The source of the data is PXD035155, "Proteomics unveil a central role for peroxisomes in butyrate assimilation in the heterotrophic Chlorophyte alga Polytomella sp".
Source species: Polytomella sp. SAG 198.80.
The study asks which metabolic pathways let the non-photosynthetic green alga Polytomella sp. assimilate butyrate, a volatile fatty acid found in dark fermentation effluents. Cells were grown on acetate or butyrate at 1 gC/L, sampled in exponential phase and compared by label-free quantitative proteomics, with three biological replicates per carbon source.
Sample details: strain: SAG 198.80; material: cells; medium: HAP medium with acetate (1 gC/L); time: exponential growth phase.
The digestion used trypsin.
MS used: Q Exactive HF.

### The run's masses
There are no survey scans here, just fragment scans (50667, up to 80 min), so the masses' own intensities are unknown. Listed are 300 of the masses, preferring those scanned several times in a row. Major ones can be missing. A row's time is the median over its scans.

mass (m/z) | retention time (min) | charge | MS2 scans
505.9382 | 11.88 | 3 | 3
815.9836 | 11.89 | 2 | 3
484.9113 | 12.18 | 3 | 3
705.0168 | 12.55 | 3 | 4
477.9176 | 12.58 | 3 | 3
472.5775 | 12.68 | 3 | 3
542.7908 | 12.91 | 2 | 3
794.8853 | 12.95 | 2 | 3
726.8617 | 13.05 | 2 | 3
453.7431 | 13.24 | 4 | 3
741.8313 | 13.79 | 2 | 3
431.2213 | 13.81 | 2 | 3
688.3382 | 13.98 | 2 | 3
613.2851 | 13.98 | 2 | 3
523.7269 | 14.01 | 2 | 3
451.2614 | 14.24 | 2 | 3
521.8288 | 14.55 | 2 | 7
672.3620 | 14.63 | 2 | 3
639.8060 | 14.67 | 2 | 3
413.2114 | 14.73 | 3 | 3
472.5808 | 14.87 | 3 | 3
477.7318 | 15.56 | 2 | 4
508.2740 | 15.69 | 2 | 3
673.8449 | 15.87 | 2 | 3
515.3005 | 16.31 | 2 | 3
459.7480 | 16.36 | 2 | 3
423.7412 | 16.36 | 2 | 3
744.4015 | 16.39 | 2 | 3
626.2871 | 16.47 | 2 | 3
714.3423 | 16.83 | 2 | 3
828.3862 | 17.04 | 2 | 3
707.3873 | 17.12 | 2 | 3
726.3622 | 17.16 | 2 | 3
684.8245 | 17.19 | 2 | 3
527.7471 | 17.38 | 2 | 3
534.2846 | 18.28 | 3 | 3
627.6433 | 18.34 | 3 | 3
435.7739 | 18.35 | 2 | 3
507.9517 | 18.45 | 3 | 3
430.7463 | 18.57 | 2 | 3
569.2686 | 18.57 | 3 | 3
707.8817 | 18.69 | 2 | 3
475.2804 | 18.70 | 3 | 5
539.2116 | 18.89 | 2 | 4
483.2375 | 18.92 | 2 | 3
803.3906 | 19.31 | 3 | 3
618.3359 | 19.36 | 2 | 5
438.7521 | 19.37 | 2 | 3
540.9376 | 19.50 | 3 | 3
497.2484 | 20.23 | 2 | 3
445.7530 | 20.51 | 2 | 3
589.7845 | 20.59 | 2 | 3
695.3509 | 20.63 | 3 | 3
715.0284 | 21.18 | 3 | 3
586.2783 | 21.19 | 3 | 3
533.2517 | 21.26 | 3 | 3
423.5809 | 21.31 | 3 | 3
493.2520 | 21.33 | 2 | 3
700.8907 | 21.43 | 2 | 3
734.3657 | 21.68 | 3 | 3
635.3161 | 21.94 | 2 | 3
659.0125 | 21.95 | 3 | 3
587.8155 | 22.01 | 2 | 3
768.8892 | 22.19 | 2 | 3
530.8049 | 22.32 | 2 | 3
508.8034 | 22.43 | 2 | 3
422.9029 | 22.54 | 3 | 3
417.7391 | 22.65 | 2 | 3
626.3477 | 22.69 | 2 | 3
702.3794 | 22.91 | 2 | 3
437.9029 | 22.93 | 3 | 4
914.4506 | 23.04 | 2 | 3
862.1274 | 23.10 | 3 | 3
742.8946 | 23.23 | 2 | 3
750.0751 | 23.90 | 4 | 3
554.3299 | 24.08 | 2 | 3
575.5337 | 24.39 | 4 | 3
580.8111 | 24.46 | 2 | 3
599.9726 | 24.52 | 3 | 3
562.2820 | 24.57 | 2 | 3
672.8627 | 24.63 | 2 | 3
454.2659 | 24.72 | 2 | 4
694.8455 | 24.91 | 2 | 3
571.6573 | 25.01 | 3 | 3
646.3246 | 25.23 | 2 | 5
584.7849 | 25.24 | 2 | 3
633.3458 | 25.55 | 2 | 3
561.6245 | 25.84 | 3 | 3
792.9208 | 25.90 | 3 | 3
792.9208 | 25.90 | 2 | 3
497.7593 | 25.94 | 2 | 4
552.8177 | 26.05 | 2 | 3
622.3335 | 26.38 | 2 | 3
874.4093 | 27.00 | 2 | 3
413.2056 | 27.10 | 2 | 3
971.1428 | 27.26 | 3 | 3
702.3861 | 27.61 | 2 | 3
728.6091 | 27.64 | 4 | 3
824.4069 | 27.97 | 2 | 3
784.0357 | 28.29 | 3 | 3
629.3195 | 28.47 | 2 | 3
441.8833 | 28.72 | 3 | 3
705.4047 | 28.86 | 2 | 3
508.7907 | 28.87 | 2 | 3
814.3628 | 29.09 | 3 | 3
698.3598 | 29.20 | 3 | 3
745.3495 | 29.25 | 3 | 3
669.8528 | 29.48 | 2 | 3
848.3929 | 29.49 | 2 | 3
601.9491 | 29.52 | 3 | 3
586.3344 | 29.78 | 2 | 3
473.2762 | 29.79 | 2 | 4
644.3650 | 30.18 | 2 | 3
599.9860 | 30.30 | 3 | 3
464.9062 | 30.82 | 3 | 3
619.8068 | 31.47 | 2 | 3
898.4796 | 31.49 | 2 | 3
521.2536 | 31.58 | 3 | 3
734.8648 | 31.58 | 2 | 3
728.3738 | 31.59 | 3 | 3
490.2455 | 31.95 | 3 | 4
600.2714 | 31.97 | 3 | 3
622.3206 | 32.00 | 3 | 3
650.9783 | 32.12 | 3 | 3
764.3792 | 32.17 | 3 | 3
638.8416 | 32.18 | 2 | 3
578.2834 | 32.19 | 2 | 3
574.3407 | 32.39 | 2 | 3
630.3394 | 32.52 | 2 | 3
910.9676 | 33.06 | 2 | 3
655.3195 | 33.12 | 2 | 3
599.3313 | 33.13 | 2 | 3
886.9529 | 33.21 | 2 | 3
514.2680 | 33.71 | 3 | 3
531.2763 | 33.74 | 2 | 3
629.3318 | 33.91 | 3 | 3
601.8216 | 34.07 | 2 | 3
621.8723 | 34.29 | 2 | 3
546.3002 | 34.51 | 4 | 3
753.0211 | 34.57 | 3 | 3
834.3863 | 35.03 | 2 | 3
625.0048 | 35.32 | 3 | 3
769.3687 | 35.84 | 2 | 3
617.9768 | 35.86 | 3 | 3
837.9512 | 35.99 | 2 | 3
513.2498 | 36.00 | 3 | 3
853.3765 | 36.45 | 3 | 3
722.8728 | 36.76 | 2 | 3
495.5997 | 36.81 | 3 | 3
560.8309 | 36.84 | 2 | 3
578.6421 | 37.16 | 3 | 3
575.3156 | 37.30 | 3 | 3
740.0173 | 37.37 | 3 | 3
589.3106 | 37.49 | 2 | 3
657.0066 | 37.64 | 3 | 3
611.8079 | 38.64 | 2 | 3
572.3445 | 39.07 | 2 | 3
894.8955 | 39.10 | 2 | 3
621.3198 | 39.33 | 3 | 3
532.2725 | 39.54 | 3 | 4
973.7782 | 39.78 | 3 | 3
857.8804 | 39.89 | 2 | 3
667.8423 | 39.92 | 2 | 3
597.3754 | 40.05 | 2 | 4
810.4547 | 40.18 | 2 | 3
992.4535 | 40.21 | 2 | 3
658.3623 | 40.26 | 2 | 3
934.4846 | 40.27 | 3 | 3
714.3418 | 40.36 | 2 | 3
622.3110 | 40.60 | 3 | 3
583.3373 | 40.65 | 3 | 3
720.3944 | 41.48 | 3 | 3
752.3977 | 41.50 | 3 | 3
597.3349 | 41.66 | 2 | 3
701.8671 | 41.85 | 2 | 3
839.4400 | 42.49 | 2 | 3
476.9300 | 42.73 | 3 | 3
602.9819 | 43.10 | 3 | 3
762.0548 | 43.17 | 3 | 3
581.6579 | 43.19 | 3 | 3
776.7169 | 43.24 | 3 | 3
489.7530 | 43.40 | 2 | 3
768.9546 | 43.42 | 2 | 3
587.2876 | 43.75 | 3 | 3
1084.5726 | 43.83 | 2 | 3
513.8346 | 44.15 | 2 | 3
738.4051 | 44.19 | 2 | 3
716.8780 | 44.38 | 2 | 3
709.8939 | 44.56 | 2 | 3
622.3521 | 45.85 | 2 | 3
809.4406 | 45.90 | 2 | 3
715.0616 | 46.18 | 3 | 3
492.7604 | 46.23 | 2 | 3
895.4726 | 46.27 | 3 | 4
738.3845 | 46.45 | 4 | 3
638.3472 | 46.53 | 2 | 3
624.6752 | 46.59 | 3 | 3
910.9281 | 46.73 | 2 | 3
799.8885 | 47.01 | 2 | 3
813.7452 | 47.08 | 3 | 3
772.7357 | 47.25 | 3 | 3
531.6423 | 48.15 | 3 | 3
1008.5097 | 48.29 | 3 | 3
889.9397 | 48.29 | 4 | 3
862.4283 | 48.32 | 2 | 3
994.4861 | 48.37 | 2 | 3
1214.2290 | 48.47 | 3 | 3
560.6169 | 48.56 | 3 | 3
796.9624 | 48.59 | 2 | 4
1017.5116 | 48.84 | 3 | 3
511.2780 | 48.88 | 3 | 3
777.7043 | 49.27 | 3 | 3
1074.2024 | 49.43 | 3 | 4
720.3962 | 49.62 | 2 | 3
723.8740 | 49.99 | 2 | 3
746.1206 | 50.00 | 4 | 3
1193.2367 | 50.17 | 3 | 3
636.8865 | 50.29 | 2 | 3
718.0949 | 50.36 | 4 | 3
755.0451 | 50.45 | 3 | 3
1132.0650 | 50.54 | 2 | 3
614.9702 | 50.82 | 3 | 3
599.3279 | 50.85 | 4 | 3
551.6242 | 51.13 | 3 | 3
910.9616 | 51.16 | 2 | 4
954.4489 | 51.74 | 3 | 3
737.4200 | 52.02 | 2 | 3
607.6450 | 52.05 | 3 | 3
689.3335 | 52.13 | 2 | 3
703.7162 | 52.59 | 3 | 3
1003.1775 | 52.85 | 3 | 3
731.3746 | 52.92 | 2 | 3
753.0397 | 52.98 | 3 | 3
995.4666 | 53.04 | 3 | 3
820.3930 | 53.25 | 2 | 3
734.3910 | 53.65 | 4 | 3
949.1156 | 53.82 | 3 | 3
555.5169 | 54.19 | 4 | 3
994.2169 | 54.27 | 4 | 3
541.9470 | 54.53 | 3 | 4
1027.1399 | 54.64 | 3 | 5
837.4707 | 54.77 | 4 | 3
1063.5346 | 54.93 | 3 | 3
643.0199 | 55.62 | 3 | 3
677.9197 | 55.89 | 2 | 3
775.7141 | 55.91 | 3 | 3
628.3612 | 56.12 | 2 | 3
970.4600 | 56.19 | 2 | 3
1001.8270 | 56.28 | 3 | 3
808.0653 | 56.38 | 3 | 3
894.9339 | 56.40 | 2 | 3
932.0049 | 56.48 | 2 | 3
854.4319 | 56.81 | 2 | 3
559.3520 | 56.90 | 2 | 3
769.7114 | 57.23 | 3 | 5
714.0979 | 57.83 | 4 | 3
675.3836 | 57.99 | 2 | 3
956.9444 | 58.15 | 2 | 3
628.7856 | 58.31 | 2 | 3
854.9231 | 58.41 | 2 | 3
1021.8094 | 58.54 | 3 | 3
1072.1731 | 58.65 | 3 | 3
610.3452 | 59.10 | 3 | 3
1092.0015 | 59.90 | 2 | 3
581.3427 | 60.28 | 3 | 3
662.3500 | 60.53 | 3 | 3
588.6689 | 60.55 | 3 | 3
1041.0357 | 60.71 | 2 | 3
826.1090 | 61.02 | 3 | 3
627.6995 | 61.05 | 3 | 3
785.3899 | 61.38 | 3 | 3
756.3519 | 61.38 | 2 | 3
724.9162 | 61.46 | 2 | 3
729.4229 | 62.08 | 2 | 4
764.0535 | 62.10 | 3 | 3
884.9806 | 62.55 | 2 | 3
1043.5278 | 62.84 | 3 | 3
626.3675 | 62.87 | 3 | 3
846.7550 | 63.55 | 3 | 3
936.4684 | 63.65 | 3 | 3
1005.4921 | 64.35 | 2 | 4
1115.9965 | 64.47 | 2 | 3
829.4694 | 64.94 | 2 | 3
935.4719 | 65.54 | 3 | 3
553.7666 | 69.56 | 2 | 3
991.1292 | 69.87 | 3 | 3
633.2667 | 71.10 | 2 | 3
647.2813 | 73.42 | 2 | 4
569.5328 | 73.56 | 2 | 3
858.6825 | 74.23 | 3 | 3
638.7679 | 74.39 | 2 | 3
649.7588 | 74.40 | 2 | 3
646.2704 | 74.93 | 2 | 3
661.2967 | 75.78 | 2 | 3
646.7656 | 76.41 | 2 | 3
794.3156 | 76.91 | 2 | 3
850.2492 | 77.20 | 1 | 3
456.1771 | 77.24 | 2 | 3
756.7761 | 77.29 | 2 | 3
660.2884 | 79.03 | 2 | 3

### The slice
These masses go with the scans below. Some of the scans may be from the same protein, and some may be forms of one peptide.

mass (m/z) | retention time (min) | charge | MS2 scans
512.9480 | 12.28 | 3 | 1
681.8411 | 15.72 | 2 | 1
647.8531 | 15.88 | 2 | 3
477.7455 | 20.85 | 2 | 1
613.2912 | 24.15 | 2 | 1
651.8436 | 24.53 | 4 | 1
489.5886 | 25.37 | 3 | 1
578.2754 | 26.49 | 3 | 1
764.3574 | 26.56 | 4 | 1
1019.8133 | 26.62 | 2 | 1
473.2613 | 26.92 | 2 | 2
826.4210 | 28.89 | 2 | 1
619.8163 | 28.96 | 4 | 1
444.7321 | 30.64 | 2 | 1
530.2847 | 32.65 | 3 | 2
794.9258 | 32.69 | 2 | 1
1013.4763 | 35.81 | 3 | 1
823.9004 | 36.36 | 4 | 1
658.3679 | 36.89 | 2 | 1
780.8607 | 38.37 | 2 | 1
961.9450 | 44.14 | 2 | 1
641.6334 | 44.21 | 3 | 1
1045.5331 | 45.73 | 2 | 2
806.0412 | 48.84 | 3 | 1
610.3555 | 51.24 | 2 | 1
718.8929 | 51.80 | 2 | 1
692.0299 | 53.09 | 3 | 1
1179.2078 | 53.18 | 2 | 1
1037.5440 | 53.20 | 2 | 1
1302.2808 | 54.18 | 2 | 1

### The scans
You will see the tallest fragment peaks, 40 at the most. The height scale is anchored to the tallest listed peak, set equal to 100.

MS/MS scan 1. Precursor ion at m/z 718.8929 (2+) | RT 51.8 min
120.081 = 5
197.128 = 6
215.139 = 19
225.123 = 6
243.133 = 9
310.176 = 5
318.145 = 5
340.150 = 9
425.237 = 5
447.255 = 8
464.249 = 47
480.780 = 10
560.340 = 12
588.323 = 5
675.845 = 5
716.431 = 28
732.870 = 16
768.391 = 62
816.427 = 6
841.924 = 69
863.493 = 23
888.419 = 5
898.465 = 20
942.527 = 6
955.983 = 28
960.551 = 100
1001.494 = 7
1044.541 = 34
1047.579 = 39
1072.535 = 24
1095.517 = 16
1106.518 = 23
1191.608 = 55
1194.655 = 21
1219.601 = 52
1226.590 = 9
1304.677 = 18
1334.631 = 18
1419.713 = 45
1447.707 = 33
Shortlist: {"ELFSPFGVINSVK": "99%"}
Protein: Polyadenylate-binding protein (PPAR00522_LOCUS1012, A0A7S0UN68, Polytomella parva)
Identified fragments: Imm-F 120.081, a2 215.139, b2-18 225.123, b2 243.133, y4 447.255, y9^2 480.780, y5 560.340, y7 716.431, y8 863.493, y9-18 942.527, y9 960.551, y10 1047.579, b11 1191.608, y11 1194.655

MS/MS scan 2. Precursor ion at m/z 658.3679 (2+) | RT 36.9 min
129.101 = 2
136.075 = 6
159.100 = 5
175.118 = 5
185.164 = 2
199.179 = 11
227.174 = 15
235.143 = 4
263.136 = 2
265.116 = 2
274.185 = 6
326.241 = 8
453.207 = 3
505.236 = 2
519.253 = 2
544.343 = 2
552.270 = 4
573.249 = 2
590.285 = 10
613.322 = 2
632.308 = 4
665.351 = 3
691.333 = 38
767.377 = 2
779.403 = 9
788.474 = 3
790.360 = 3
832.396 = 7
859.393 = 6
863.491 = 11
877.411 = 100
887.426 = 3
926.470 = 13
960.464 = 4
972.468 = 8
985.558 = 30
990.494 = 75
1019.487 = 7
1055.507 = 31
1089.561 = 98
Shortlist: {"IIVLWTANTER": "99%"}
Protein: inositol-3-phosphate synthase (PPAR00522_LOCUS19933, A0A7S0VHK9, Polytomella parva)
Identified fragments: y1 175.118, a2 199.179, b2 227.174, b3 326.241, y4 519.253, y5 590.285, y6 691.333, y7-18 859.393, y7 877.411, y8 990.494, y9 1089.561

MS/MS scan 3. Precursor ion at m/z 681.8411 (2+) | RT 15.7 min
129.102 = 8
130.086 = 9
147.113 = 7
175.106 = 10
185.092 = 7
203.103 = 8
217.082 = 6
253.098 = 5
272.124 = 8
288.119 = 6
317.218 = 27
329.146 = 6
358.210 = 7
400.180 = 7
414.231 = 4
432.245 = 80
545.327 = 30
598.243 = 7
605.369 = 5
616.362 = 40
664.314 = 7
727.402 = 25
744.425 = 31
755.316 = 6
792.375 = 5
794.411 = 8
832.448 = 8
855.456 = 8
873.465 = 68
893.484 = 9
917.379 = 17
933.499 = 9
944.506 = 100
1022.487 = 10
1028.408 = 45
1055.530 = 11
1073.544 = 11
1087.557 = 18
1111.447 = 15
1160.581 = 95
Shortlist: {"TTSEAEQAIN[Deamidated]GLK": "99%"}
Protein: Polyadenylate-binding protein (PPAR00522_LOCUS1012, A0A7S0UN68, Polytomella parva)
Identified fragments: y1-18 129.102, y1-17 130.086, y1 147.113, a2 175.106, b2-18 185.092, b2 203.103, int(SE) 217.082, b3-18 272.124, int(SEA) 288.119, y3 317.218, int(AEQ) 329.146, int(AEQA) 400.180, y4-18 414.231, y4 432.245, y5 545.327, y6 616.362, y7-17 727.402, y7 744.425, y8-18 855.456, y8 873.465, y9 944.506, y10-18 1055.530, y10 1073.544, y11 1160.581

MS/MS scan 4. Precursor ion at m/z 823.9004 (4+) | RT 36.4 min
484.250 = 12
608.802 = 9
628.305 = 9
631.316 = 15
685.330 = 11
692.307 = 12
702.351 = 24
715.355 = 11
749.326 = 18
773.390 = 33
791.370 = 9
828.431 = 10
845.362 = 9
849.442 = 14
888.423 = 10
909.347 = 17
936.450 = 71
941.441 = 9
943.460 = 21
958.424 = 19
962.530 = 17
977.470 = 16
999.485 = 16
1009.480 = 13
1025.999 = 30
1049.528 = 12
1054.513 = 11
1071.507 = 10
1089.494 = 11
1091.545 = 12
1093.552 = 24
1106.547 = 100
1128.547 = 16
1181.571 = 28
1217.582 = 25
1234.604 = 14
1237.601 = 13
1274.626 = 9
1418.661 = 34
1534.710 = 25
Shortlist: {"TTSEAEQAIN[Deamidated]GLKAETIDGQQGLYAAFHEAK": "85%", "another sequence or form": "15%"}
Protein: Polyadenylate-binding protein (PPAR00522_LOCUS1012, A0A7S0UN68, Polytomella parva)
Identified fragments: y4 484.250, y11-18^2 608.802, y5 631.316, y6-17 685.330, y6 702.351, y7 773.390, y24^3 849.442, y8 936.450, y9 1049.528, y10 1106.547, y22^2 1181.571, y11-17 1217.582, y11 1234.604, y14 1534.710

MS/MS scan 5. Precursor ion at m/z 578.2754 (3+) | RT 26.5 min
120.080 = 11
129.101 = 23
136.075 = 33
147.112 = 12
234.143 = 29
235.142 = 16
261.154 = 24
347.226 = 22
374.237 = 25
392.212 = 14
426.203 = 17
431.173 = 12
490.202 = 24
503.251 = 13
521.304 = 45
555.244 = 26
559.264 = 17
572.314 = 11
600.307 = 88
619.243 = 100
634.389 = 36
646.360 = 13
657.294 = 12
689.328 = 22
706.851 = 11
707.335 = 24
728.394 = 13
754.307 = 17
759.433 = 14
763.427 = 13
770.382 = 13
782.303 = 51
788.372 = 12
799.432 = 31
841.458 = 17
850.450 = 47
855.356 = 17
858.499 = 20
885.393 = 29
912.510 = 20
Shortlist: {"RAM[Oxidation]DEYTSEIFLGGK": "99%"}
Protein: inositol-3-phosphate synthase (PPAR00522_LOCUS19933, A0A7S0VHK9, Polytomella parva)
Identified fragments: Imm-F 120.080, y1-18 129.101, Imm-Y 136.075, y1 147.112, y3 261.154, y4 374.237, b4-64 426.203, b4 490.202, y5 521.304, b5-64 555.244, b5 619.243, y6 634.389, a6 754.307, y7 763.427, b6 782.303, y8 850.450

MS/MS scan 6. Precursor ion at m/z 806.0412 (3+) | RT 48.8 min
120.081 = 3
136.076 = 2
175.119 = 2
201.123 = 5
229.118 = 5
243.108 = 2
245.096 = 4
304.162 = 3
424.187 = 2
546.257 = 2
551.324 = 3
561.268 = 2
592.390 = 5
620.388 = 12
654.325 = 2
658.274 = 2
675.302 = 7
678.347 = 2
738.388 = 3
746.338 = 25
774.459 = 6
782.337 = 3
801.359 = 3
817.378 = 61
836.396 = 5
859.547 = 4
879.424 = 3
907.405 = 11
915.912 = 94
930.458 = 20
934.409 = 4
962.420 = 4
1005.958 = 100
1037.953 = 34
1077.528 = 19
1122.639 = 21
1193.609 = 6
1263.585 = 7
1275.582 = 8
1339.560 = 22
Shortlist: {"DLLPM[Oxidation]PGIYDADFIAANQEER plus a sodium ion in place of a proton (+21.982 Da), site not determined": "85%", "another sequence or form": "15%"}
Protein: inositol-3-phosphate synthase (PPAR00522_LOCUS19933, A0A7S0VHK9, Polytomella parva)
Identified fragments: Imm-F 120.081, Imm-Y 136.076, y1 175.119, a2 201.123, b2 229.118, int(NQ) 243.108, int(PM[Oxidation]) 245.096, y2 304.162, y4 561.268, y5-17 658.274, y5 675.302, y6 746.338, y13^2 782.337, y7 817.378, y16-17^2 907.405, y16^2 915.912, y8 930.458, y18-64^2 1005.958, y18^2 1037.953, y9 1077.528, y11 1263.585, b12-64 1275.582, b12 1339.560

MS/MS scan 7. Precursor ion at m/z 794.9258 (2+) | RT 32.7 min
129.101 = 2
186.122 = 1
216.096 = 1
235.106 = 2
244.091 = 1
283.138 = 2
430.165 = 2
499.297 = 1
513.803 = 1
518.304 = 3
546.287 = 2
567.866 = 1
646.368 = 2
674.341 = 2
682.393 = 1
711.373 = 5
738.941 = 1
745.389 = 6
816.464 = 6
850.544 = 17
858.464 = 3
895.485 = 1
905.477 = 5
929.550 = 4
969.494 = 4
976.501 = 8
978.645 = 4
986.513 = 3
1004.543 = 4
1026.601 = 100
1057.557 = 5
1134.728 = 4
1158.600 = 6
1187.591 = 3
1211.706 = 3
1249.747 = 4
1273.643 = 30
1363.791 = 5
Shortlist: {"DFDGKPLAVQPFVR": "90%"}
Protein: Polyadenylate-binding protein (PPAR00522_LOCUS1012, A0A7S0UN68, Polytomella parva)
Identified fragments: int(GK) 186.122, a2 235.106, y9^2 513.803, y4 518.304, y5 646.368, y7 816.464, y8 929.550, y9 1026.601, y11 1211.706

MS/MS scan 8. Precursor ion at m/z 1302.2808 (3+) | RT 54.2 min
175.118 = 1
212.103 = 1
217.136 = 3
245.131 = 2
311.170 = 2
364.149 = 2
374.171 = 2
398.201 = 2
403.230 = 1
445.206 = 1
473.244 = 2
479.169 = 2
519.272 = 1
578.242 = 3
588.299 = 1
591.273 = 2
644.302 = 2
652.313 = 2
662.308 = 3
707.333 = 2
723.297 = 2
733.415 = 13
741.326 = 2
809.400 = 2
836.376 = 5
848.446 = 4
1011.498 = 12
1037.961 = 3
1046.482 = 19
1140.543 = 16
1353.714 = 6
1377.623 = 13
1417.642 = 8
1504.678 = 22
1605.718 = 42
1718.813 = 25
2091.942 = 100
Shortlist: {"MLLDSFEVQSPN[Deamidated]VSYTPEFITSNYEYDTTKIDR picked at isotope +1": "60%", "MLLDSFEVQSPNVSYTPEFITSNYEYDTTKIDR picked at isotope +2": "30%"}
Deamidation and a 13C precursor both add about 1 Da.
Protein: inositol-3-phosphate synthase (PPAR00522_LOCUS19933, A0A7S0VHK9, Polytomella parva)
Identified fragments for the leading candidate: y1 175.118, a2 217.136, b2 245.131, int(SFE) 364.149, y3 403.230, b4 473.244, int(DSFE) 479.169, int(PEFIT) 588.299, y10^2 652.313, b6 707.333, y6 733.415, b7 836.376, y7 848.446, y8 1011.498, y17-17^2 1037.961, y17^2 1046.482, y9 1140.543, y23^2 1377.623, y11 1417.642, y12 1504.678, y13 1605.718, y14 1718.813, y17 2091.942

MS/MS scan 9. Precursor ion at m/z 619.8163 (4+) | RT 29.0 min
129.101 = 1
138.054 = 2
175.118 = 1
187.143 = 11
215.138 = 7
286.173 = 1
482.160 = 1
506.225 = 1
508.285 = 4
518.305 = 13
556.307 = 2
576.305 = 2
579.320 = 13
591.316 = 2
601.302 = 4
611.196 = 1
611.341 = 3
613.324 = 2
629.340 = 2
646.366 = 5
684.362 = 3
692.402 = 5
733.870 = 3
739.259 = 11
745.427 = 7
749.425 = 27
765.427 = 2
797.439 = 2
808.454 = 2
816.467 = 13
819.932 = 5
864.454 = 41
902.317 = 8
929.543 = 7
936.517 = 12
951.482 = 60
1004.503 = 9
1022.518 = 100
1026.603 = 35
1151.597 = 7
Relative to scan 7, this peptide measures about 887.40 Da heavier. Recurring here: scan 7's y4, y5, y7, y8 and y9.
Shortlist: {"AM[Oxidation]EALNNKDFDGKPLAVQPFVR": "90%"}
Protein: Polyadenylate-binding protein (PPAR00522_LOCUS1012, A0A7S0UN68, Polytomella parva)
Identified fragments: y1 175.118, int(KDFD) 506.225, y4 518.305, y5-17 629.340, y5 646.366, y6 745.427, y7 816.467, y8 929.543, y9 1026.603

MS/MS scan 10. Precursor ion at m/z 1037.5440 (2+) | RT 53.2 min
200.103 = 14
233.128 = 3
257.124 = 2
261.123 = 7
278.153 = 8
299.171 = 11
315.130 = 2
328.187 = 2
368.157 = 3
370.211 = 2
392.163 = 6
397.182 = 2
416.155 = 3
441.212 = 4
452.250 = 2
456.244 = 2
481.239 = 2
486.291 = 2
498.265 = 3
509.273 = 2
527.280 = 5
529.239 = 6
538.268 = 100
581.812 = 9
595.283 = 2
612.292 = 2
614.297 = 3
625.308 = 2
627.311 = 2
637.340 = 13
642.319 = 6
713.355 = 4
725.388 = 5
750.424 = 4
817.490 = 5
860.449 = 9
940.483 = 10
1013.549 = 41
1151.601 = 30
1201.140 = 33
Shortlist: {"AQVLDWNLQQQLVPYMK": "99%"}
Protein: inositol-3-phosphate synthase (PPAR00522_LOCUS19933, A0A7S0VHK9, Polytomella parva)
Identified fragments: b2 200.103, int(QQ) 257.124, y2-17 261.123, y2 278.153, b3 299.171, int(VLD) 328.187, int(LQQ) 370.211, int(PYM) 392.163, int(DWN) 416.155, y3 441.212, int(QVLD) 456.244, int(LQQQ) 498.265, b5-18 509.273, b5 527.280, int(LDWN) 529.239, y4 538.268, y5 637.340, b6 713.355, y6 750.424, b8 940.483

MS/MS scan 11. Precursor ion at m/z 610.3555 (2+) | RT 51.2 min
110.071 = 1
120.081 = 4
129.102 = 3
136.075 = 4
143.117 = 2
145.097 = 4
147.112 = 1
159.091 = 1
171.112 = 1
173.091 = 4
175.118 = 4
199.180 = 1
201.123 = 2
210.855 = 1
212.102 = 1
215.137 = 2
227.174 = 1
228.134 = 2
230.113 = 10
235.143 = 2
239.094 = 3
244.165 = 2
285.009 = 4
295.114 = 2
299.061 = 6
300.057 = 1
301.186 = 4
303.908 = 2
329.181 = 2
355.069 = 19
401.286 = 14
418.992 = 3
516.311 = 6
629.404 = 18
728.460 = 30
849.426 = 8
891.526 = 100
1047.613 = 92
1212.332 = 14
Shortlist: {"TAGVYVLDLLR": "99%"}
Protein: Uncharacterized protein (PPAR00522_LOCUS19278, A0A7S0YQ88, Polytomella parva)
Identified fragments: Imm-Y 136.075, a2 145.097, b2 173.091, y1 175.118, int(LL-28) 199.180, b3-18 212.102, int(LL) 227.174, int(AGV) 228.134, b3 230.113, a4 301.186, b4 329.181, y3 401.286, y4 516.311, y6 728.460, y7 891.526, y9 1047.613

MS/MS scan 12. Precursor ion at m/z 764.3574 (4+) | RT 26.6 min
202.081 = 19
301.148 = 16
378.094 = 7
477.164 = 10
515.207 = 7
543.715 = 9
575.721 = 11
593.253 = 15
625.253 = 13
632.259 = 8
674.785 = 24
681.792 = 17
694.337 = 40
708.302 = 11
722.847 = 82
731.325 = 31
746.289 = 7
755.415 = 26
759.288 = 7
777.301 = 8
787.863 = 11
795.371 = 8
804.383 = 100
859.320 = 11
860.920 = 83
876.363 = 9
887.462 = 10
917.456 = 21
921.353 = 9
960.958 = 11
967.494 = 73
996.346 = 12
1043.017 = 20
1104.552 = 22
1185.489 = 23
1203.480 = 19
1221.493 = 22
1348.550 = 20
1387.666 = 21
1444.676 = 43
Shortlist: {"SNVVDDM[Oxidation]VGSNSILYGPGEHPDHC[Carbamidomethyl]VVIK": "90%"}
Protein: inositol-3-phosphate synthase (PPAR00522_LOCUS19933, A0A7S0VHK9, Polytomella parva)
Identified fragments: b2 202.081, b3 301.148, int(DDM[Oxidation]) 378.094, int(VDDM[Oxidation]) 477.164, y12^2 694.337, int(PDHC[Carbamidomethyl]VV) 708.302, y13^2 722.847, y6 755.415, b7-18 759.288, b7 777.301, y14-18^2 795.371, y14^2 804.383, y15^2 860.920, b8 876.363, y16^2 917.456, y8 967.494, y9 1104.552, b12-18 1203.480, b12 1221.493, y12 1387.666, y13 1444.676

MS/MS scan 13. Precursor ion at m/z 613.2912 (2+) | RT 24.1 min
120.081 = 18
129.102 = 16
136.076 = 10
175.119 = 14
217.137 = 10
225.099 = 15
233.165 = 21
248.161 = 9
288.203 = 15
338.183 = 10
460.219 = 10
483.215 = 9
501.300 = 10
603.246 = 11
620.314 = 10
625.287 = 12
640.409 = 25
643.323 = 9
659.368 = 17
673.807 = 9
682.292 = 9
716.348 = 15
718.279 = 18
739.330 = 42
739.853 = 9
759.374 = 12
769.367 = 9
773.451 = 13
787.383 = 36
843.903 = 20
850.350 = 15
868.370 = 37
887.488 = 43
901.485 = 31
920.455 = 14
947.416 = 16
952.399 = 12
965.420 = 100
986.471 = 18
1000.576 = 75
Shortlist: {"FLPENFDDTK": "99%"}
Protein: Polyadenylate-binding protein (PPAR00522_LOCUS1012, A0A7S0UN68, Polytomella parva)
Identified fragments: Imm-F 120.081, y1-18 129.102, a2 233.165, y2 248.161, y8^2 483.215, int(PENFD) 603.246, y5 625.287, y6 739.330, y7-18 850.350, y7 868.370, y8-18 947.416, y8 965.420

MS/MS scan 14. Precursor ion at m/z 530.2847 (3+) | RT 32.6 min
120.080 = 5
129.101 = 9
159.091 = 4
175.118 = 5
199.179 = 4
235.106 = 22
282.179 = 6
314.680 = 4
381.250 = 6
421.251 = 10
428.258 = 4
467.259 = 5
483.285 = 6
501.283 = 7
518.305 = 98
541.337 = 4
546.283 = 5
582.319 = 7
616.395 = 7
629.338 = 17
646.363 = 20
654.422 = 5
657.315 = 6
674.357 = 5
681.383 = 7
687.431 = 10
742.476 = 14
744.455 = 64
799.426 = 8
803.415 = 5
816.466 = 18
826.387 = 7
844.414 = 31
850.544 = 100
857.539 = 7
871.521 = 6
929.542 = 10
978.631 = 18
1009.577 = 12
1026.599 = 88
The same neutral mass as scan 7, at another charge and at about the same time. Recurring here: that scan's y4, y5, y7, y8 and y9.
Shortlist: {"DFDGKPLAVQPFVR": "99%"}
Protein: Polyadenylate-binding protein (PPAR00522_LOCUS1012, A0A7S0UN68, Polytomella parva)
Identified fragments: Imm-F 120.080, y1 175.118, a2 235.106, int(PLA) 282.179, int(PLAV) 381.250, y3 421.251, y4-17 501.283, y4 518.305, y5-17 629.338, y5 646.363, y7 816.466, b8 844.414, y8 929.542, y9-17 1009.577, y9 1026.599

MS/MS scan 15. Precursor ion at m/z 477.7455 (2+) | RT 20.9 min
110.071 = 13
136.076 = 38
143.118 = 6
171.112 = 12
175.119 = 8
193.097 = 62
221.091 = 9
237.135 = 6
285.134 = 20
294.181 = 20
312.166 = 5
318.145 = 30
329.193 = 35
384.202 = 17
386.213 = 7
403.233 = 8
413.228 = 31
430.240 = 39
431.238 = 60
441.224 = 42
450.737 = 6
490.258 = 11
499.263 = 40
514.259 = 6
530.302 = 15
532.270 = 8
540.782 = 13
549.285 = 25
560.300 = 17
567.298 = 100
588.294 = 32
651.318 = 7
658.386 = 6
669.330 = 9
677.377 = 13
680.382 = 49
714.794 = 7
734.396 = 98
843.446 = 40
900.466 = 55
Shortlist: {"GYGFVHFK": "99%"}
Protein: Polyadenylate-binding protein (PPAR00522_LOCUS1012, A0A7S0UN68, Polytomella parva)
Identified fragments: Imm-H 110.071, Imm-Y 136.076, a2 193.097, b2 221.091, y2 294.181, int(FVH) 384.202, y3-18 413.228, y3 431.238, int(GFVH) 441.224, y4 530.302, y5 677.377, y6 734.396

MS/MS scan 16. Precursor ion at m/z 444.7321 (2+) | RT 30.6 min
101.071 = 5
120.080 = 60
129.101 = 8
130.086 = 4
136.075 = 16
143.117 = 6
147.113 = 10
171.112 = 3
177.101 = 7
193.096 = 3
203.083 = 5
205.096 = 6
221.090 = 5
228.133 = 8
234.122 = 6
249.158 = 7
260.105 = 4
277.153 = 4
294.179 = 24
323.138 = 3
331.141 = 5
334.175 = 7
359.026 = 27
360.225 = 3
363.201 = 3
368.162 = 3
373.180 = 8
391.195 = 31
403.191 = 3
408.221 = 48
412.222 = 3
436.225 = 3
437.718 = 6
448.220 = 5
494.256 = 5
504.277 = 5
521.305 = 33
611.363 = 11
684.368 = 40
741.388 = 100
Shortlist: {"FGYINFK": "99%"}
Protein: Polyadenylate-binding protein (PPAR00522_LOCUS1012, A0A7S0UN68, Polytomella parva)
Identified fragments: Imm-F 120.080, y1-18 129.101, y1-17 130.086, Imm-Y 136.075, y1 147.113, a2 177.101, int(GY-28) 193.096, b2 205.096, int(GY) 221.090, int(IN) 228.133, y2-17 277.153, y2 294.179, y5-17^2 334.175, b3 368.162, y3-17 391.195, y3 408.221, int(GYIN) 448.220, y4-17 504.277, y4 521.305, y5 684.368, y6 741.388

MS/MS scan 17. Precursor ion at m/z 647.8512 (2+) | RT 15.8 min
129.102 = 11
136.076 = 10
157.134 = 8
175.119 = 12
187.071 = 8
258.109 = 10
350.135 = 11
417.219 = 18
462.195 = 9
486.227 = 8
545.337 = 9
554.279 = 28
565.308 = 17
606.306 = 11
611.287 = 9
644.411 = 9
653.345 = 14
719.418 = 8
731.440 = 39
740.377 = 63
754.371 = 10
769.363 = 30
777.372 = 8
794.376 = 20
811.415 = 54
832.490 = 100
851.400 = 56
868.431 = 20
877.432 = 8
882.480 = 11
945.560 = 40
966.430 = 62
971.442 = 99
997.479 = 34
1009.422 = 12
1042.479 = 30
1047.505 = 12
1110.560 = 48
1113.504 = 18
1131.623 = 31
Shortlist: {"YGEITSVKIER": "99%"}
Protein: Polyadenylate-binding protein (PPAR00522_LOCUS1012, A0A7S0UN68, Polytomella parva)
Identified fragments: Imm-Y 136.076, y1 175.119, b3 350.135, y4 545.337, y5 644.411, y6 731.440, y7 832.490, y8 945.560, y10 1131.623

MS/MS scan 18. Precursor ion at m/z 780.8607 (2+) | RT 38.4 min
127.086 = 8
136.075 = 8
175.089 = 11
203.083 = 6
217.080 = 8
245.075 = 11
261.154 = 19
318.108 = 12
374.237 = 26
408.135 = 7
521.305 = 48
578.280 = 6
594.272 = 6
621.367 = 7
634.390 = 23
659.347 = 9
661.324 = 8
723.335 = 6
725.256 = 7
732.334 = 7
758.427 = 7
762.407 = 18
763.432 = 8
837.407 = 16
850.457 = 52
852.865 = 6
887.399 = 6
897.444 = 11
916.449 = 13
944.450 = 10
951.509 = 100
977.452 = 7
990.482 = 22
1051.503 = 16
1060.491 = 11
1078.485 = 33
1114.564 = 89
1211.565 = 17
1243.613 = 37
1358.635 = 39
Compared with scan 5, the neutral mass is about 172.10 Da lighter. The peaks in common include that scan's y3, y4, y5, y6, y7 and y8. Shifted by that mass: that scan's b4 to 318.108 (b3 here).
Shortlist: {"AMDEYTSEIFLGGK": "99%"}
Protein: inositol-3-phosphate synthase (PPAR00522_LOCUS19933, A0A7S0VHK9, Polytomella parva)
Identified fragments: Imm-Y 136.075, a2 175.089, b2 203.083, int(SE) 217.080, int(DE) 245.075, y3 261.154, b3 318.108, y4 374.237, int(DEY) 408.135, y5 521.305, y6 634.390, y7 763.432, y8 850.457, y9 951.509, y10 1114.564, y11 1243.613, y12 1358.635

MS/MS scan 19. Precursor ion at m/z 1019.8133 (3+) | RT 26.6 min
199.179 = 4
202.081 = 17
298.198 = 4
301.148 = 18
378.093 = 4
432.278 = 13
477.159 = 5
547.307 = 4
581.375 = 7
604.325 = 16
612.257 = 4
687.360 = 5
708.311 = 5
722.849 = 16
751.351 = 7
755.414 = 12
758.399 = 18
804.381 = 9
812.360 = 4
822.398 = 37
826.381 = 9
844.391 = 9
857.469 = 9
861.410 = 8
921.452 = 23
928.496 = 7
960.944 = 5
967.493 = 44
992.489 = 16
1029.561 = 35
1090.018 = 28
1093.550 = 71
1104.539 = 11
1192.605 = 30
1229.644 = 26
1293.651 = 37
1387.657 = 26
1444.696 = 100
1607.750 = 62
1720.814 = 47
Shortlist: {"SNVVDDM[Oxidation]VGSNSILYGPGEHPDHC[Carbamidomethyl]VVIK picked at isotope +3": "90%"}
Protein: inositol-3-phosphate synthase (PPAR00522_LOCUS19933, A0A7S0VHK9, Polytomella parva)
Identified fragments: b2 202.081, b3 301.148, int(DDM[Oxidation]) 378.093, int(VDDM[Oxidation]) 477.159, b6-18 612.257, int(PDHC[Carbamidomethyl]VV) 708.311, y13^2 722.849, y6 755.414, y14^2 804.381, y8 967.493, y20^2 1090.018, y9 1104.539, y12 1387.657, y13 1444.696, y14 1607.750, y15 1720.814

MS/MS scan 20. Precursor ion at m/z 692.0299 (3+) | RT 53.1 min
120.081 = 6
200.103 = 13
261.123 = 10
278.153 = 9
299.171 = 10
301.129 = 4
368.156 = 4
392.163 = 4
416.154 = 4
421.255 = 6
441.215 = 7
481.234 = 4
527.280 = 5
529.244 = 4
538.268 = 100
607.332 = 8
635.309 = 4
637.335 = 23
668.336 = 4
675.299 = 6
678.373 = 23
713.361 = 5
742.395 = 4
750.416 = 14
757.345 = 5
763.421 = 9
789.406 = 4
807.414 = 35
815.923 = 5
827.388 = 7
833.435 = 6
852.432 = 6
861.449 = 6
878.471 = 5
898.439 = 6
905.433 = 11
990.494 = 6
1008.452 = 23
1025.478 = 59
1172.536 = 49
The same neutral mass as scan 10, at another charge and at about the same time. Shared peaks include that scan's b3, b5, b6, y2, y3, y4, y5 and y6.
Shortlist: {"AQVLDWNLQQQLVPYMK": "99%"}
Protein: inositol-3-phosphate synthase (PPAR00522_LOCUS19933, A0A7S0VHK9, Polytomella parva)
Identified fragments: b2 200.103, y2-17 261.123, y2 278.153, b3 299.171, int(PYM) 392.163, int(DWN) 416.154, y3 441.215, b5 527.280, y4 538.268, y5 637.335, b6 713.361, y6 750.416, y7-17 861.449, y7 878.471

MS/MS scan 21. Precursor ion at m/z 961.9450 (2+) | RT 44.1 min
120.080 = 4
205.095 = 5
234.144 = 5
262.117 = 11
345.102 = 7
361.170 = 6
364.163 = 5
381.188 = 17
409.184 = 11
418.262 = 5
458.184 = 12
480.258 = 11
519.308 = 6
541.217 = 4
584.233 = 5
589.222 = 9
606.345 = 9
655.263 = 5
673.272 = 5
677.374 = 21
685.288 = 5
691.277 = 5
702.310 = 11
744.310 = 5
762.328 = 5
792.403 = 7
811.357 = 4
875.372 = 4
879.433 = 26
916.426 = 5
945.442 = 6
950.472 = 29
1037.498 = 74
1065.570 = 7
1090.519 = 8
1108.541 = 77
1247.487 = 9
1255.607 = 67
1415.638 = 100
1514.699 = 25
Shortlist: {"GFGFVC[Carbamidomethyl]FASASDASTAISK": "99%"}
Protein: Polyadenylate-binding protein (PPAR00522_LOCUS1012, A0A7S0UN68, Polytomella parva)
Identified fragments: Imm-F 120.080, b2 205.095, y2 234.144, b3 262.117, a4 381.188, b4 409.184, y4 418.262, y5 519.308, y6 606.345, y7 677.374, y8 792.403, y9 879.433, y10 950.472, y11 1037.498, y12-18 1090.519, y12 1108.541, y13 1255.607, y14 1415.638, y15 1514.699

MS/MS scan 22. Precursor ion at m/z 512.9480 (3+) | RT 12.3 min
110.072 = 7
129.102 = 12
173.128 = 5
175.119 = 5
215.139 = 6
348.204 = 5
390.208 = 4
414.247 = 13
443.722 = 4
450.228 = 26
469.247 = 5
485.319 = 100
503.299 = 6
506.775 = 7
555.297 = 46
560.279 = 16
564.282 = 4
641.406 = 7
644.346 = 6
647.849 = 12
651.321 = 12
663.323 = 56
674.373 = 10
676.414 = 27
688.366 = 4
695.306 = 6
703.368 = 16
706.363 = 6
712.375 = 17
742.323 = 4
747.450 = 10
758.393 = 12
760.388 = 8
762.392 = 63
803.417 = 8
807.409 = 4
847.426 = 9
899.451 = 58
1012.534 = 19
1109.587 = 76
Shortlist: {"IEGKPLHVC[Carbamidomethyl]LSQR": "99%"}
Protein: Polyadenylate-binding protein (PPAR00522_LOCUS1012, A0A7S0UN68, Polytomella parva)
Identified fragments: Imm-H 110.072, y1 175.119, a2 215.139, int(PLH) 348.204, y3 390.208, y7^2 450.228, y8^2 506.775, y9^2 555.297, y11^2 647.849, y5 663.323, y12-18^2 703.368, y12^2 712.375, y6 762.392, y7 899.451, y8 1012.534, y9 1109.587

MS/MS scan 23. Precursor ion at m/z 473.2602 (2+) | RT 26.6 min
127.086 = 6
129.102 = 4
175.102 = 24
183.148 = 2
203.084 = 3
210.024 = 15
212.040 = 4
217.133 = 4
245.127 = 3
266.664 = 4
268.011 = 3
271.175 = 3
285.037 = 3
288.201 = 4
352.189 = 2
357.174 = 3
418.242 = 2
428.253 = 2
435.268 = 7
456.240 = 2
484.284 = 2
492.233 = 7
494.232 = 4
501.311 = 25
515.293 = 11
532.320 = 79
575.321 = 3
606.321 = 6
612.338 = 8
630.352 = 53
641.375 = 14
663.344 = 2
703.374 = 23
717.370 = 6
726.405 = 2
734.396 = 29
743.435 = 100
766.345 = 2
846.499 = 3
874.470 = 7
Shortlist: {"AMLENVLR": "99%"}
Protein: inositol-3-phosphate synthase (PPAR00522_LOCUS19933, A0A7S0VHK9, Polytomella parva)
Identified fragments: b2 203.084, y2-17 271.175, y2 288.201, int(LEN) 357.174, int(LENV) 456.240, y4-17 484.284, y4 501.311, y5-18 612.338, y5 630.352, y6-17 726.405, y6 743.435, y7 874.470

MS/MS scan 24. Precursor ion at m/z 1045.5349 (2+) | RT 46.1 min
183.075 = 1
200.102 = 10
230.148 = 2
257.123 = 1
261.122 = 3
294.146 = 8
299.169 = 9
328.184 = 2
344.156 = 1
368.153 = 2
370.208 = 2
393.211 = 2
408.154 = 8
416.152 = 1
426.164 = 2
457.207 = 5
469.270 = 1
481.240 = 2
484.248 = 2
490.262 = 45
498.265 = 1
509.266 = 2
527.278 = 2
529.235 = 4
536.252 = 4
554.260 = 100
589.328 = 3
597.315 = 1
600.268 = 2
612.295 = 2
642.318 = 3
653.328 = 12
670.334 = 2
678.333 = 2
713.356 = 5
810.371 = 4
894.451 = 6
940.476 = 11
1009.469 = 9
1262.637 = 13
Against scan 10, the neutral mass is about 15.98 Da heavier. Shared peaks include that scan's b2, b3, b5, b6 and b8. Shifted by that mass: scan 10's y4 to 554.260, y5 to 653.328.
Shortlist: {"AQVLDWNLQQQLVPYM[Oxidation]K": "99%"}
Protein: inositol-3-phosphate synthase (PPAR00522_LOCUS19933, A0A7S0VHK9, Polytomella parva)
Identified fragments: b2-17 183.075, b2 200.102, y2-64 230.148, int(QQ) 257.123, int(PY) 261.122, y2 294.146, b3 299.169, int(VLD) 328.184, int(LQQ) 370.208, y3-64 393.211, int(PYM[Oxidation]) 408.154, int(DWN) 416.152, y3 457.207, int(QQLV) 469.270, int(NLQQ) 484.248, y4-64 490.262, int(LQQQ) 498.265, b5-18 509.266, b5 527.278, int(LDWN) 529.235, y4-18 536.252, y4 554.260, y5-64 589.328, y5 653.328, b6 713.356, b7-17 810.371, b8 940.476

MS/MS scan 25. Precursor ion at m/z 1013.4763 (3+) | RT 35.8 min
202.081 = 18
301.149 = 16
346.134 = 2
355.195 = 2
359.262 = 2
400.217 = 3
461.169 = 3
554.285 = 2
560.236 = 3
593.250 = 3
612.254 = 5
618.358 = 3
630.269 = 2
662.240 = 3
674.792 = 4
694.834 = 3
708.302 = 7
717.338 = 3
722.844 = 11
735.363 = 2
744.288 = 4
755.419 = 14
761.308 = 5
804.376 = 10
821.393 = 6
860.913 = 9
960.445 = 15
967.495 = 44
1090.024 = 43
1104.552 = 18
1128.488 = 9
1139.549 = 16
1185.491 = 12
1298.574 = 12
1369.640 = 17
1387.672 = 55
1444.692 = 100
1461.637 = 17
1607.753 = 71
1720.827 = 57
Compared with scan 12, the neutral mass is about 15.99 Da lighter. Recurring here: that scan's y6, y8, y9, y12, y13, y13^2, y14^2 and y15^2. Moved by the same mass: that scan's b7 to 761.308.
Shortlist: {"SNVVDDMVGSNSILYGPGEHPDHC[Carbamidomethyl]VVIK": "99%"}
Protein: inositol-3-phosphate synthase (PPAR00522_LOCUS19933, A0A7S0VHK9, Polytomella parva)
Identified fragments: b2 202.081, b3 301.149, int(GSNS) 346.134, y3 359.262, b4 400.217, int(VDDM) 461.169, b6-18 612.254, y5 618.358, b6 630.269, y13^2 722.844, b7-17 744.288, y6 755.419, b7 761.308, y14^2 804.376, y15^2 860.913, y8 967.495, y20^2 1090.024, y9 1104.552, y21^2 1139.549, y25^2 1369.640, y12 1387.672, y13 1444.692, y14 1607.753, y15 1720.827

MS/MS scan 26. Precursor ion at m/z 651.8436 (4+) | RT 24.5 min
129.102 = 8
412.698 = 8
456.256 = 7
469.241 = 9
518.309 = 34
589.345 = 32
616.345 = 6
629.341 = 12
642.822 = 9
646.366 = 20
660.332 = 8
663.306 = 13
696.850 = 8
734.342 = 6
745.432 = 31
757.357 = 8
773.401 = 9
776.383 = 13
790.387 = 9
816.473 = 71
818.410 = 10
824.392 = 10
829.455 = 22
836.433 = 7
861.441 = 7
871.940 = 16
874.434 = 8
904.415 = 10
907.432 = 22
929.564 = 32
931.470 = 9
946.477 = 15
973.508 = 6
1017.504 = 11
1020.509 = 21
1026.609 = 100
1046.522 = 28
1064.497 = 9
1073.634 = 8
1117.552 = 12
Against scan 9, the neutral mass is about 128.11 Da heavier. The peaks in common include that scan's y4, y5, y6, y7, y8 and y9.
Shortlist: {"KAM[Oxidation]EALNNKDFDGKPLAVQPFVR": "90%"}
Protein: Polyadenylate-binding protein (PPAR00522_LOCUS1012, A0A7S0UN68, Polytomella parva)
Identified fragments: y4 518.309, y5-17 629.341, y5 646.366, b6 660.332, y6 745.432, b7-17 757.357, y7 816.473, y8 929.564, y9 1026.609

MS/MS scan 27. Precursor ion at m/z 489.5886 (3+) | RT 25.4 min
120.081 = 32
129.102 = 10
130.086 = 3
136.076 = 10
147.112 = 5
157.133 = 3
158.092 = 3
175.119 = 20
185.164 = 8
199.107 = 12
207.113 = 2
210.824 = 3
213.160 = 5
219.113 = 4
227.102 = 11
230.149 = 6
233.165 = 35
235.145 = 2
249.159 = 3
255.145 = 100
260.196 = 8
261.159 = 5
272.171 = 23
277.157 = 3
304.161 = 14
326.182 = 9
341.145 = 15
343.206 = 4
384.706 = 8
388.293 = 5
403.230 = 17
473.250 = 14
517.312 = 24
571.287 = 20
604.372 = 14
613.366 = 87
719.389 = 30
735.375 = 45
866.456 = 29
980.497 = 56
Shortlist: {"FLPENFDDTKLK": "99%"}
Protein: Polyadenylate-binding protein (PPAR00522_LOCUS1012, A0A7S0UN68, Polytomella parva)
Identified fragments: Imm-F 120.081, y1-18 129.102, y1-17 130.086, y1 147.112, a2 233.165, y2 260.196, b2 261.159, int(PEN) 341.145, y3 388.293, y5 604.372, y6 719.389, y7 866.456, y8 980.497

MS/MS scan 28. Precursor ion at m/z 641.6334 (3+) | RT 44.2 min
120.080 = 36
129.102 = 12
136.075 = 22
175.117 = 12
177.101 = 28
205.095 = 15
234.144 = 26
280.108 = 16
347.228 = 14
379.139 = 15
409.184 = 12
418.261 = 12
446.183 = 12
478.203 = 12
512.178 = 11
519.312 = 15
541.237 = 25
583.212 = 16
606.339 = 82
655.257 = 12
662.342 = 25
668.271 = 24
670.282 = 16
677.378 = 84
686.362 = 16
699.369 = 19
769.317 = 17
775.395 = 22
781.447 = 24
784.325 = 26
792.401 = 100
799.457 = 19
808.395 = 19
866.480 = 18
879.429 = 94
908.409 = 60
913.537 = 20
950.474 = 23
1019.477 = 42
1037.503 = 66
Same neutral mass as scan 21, in a different charge state and at about the same time. Recurring here: scan 21's y4, y5, y6, y7, y8, y9, y10 and y11.
Shortlist: {"GFGFVC[Carbamidomethyl]FASASDASTAISK": "99%"}
Protein: Polyadenylate-binding protein (PPAR00522_LOCUS1012, A0A7S0UN68, Polytomella parva)
Identified fragments: Imm-F 120.080, y1-18 129.102, a2 177.101, b2 205.095, y2 234.144, y3 347.228, int(C[Carbamidomethyl]FA) 379.139, b4 409.184, y4 418.261, y5 519.312, y6 606.339, b6 668.271, y7 677.378, y8 792.401, y9 879.429, y10 950.474, y11-18 1019.477, y11 1037.503

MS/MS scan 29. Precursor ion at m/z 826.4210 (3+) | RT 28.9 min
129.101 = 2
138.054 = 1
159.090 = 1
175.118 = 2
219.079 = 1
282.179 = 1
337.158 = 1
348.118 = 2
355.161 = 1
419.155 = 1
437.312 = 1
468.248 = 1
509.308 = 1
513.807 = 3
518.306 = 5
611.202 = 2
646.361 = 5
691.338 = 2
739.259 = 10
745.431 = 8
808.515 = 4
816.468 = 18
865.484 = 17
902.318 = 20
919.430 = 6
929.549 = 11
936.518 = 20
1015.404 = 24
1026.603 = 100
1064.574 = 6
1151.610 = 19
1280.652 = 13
Shortlist: {"AM[Oxidation]EALNNKDFDGKPLAVQPFVR picked at isotope +1": "50%", "AM[Oxidation]EALNN[Deamidated]KDFDGKPLAVQPFVR": "20%", "AM[Oxidation]EALN[Deamidated]NKDFDGKPLAVQPFVR": "20%"}
Deamidation and a 13C precursor both add about 1 Da.
Protein: Polyadenylate-binding protein (PPAR00522_LOCUS1012, A0A7S0UN68, Polytomella parva)
Identified fragments for the leading candidate: y1 175.118, b2 219.079, int(PLA) 282.179, b3 348.118, b4-64 355.161, b4 419.155, int(PLAVQ) 509.308, y9^2 513.807, y4 518.306, y5 646.361, y6 745.431, y7 816.468, y8 929.549, y9 1026.603

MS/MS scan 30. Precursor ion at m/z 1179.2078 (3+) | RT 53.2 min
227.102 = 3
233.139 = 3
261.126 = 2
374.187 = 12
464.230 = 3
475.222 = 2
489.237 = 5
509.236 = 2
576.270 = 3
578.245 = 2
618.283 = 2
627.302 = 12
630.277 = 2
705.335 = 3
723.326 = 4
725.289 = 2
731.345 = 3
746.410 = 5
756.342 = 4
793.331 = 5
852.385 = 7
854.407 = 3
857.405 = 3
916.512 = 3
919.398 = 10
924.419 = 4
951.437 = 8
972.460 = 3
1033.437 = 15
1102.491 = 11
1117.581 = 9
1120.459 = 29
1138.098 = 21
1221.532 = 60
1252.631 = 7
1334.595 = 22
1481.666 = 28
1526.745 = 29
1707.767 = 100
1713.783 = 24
Shortlist: {"M[Oxidation]LLDSFEVQSPNVSYTPEFITSNYEYDTTK picked at isotope +1": "85%", "M[Oxidation]LLDSFEVQSPN[Deamidated]VSYTPEFITSNYEYDTTK": "10%"}
Deamidation and a 13C precursor both add about 1 Da.
Protein: inositol-3-phosphate synthase (PPAR00522_LOCUS19933, A0A7S0VHK9, Polytomella parva)
Identified fragments for the leading candidate: int(PE) 227.102, b2 261.126, y4 464.230, b4 489.237, b5 576.270, y5 627.302, b6-18 705.335, b6 723.326, y6 756.342, b7 852.385, y14^2 854.407, y7 919.398, b8 951.437, y8 1033.437, y9 1120.459, y10 1221.532, y11 1334.595, y12 1481.666, y14 1707.767

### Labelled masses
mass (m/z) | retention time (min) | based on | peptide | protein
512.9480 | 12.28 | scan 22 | IEGKPLHVC[Carbamidomethyl]LSQR | Polyadenylate-binding protein (A0A7S0UN68)
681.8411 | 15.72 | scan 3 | TTSEAEQAIN[Deamidated]GLK | Polyadenylate-binding protein (A0A7S0UN68)
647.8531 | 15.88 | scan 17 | YGEITSVKIER | Polyadenylate-binding protein (A0A7S0UN68)
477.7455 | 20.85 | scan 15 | GYGFVHFK | Polyadenylate-binding protein (A0A7S0UN68)
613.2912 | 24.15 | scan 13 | FLPENFDDTK | Polyadenylate-binding protein (A0A7S0UN68)
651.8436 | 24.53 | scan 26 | KAM[Oxidation]EALNNKDFDGKPLAVQPFVR | Polyadenylate-binding protein (A0A7S0UN68)
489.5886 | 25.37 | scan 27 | FLPENFDDTKLK | Polyadenylate-binding protein (A0A7S0UN68)
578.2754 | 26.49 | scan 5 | RAM[Oxidation]DEYTSEIFLGGK | inositol-3-phosphate synthase (A0A7S0VHK9)
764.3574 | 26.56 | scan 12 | SNVVDDM[Oxidation]VGSNSILYGPGEHPDHC[Carbamidomethyl]VVIK | inositol-3-phosphate synthase (A0A7S0VHK9)
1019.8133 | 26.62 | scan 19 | SNVVDDM[Oxidation]VGSNSILYGPGEHPDHC[Carbamidomethyl]VVIK picked at isotope +3 | inositol-3-phosphate synthase (A0A7S0VHK9)
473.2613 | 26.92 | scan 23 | AMLENVLR | inositol-3-phosphate synthase (A0A7S0VHK9)
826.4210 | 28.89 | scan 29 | AM[Oxidation]EALNNKDFDGKPLAVQPFVR picked at isotope +1 (uncertain) | Polyadenylate-binding protein (A0A7S0UN68)
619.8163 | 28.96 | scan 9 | AM[Oxidation]EALNNKDFDGKPLAVQPFVR | Polyadenylate-binding protein (A0A7S0UN68)
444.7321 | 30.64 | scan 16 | FGYINFK | Polyadenylate-binding protein (A0A7S0UN68)
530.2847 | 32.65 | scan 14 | DFDGKPLAVQPFVR | Polyadenylate-binding protein (A0A7S0UN68)
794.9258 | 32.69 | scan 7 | DFDGKPLAVQPFVR | Polyadenylate-binding protein (A0A7S0UN68)
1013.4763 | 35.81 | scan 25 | SNVVDDMVGSNSILYGPGEHPDHC[Carbamidomethyl]VVIK | inositol-3-phosphate synthase (A0A7S0VHK9)
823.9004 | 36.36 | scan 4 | TTSEAEQAIN[Deamidated]GLKAETIDGQQGLYAAFHEAK | Polyadenylate-binding protein (A0A7S0UN68)
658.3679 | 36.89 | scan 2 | IIVLWTANTER | inositol-3-phosphate synthase (A0A7S0VHK9)
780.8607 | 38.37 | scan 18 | AMDEYTSEIFLGGK | inositol-3-phosphate synthase (A0A7S0VHK9)
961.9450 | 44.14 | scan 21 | GFGFVC[Carbamidomethyl]FASASDASTAISK | Polyadenylate-binding protein (A0A7S0UN68)
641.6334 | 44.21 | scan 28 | GFGFVC[Carbamidomethyl]FASASDASTAISK | Polyadenylate-binding protein (A0A7S0UN68)
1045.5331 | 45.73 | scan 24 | AQVLDWNLQQQLVPYM[Oxidation]K | inositol-3-phosphate synthase (A0A7S0VHK9)
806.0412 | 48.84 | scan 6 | DLLPM[Oxidation]PGIYDADFIAANQEER + a sodium ion in place of a proton (+21.982 Da) (site open) | inositol-3-phosphate synthase (A0A7S0VHK9)
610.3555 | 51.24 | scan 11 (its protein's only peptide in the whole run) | TAGVYVLDLLR | Uncharacterized protein (A0A7S0YQ88) (rests on one peptide)
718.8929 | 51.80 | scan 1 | ELFSPFGVINSVK | Polyadenylate-binding protein (A0A7S0UN68)
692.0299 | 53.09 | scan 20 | AQVLDWNLQQQLVPYMK | inositol-3-phosphate synthase (A0A7S0VHK9)
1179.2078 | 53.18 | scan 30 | M[Oxidation]LLDSFEVQSPNVSYTPEFITSNYEYDTTK picked at isotope +1 | inositol-3-phosphate synthase (A0A7S0VHK9)
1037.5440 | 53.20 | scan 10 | AQVLDWNLQQQLVPYMK | inositol-3-phosphate synthase (A0A7S0VHK9)
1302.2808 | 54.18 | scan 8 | MLLDSFEVQSPN[Deamidated]VSYTPEFITSNYEYDTTKIDR picked at isotope +1 (uncertain) | inositol-3-phosphate synthase (A0A7S0VHK9)

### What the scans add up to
- Scans 1, 3, 4, 7, 9, 13, 14, 15, 16, 17, 21, 22, 26, 27, 28 and 29: 13 peptides of Polyadenylate-binding protein (PPAR00522_LOCUS1012, A0A7S0UN68, Polytomella parva). These scans cover residues 170-177, 184-206, 240-250, 259-296, 327-351, 362-380 and 386-398 of its 646 residues.
- Scans 2, 5, 6, 8, 10, 12, 18, 19, 20, 23, 24, 25 and 30: 9 peptides of inositol-3-phosphate synthase (PPAR00522_LOCUS19933, A0A7S0VHK9, Polytomella parva). These scans cover residues 1-33, 153-190, 222-232, 357-384, 394-408 and 484-491 of its 508 residues.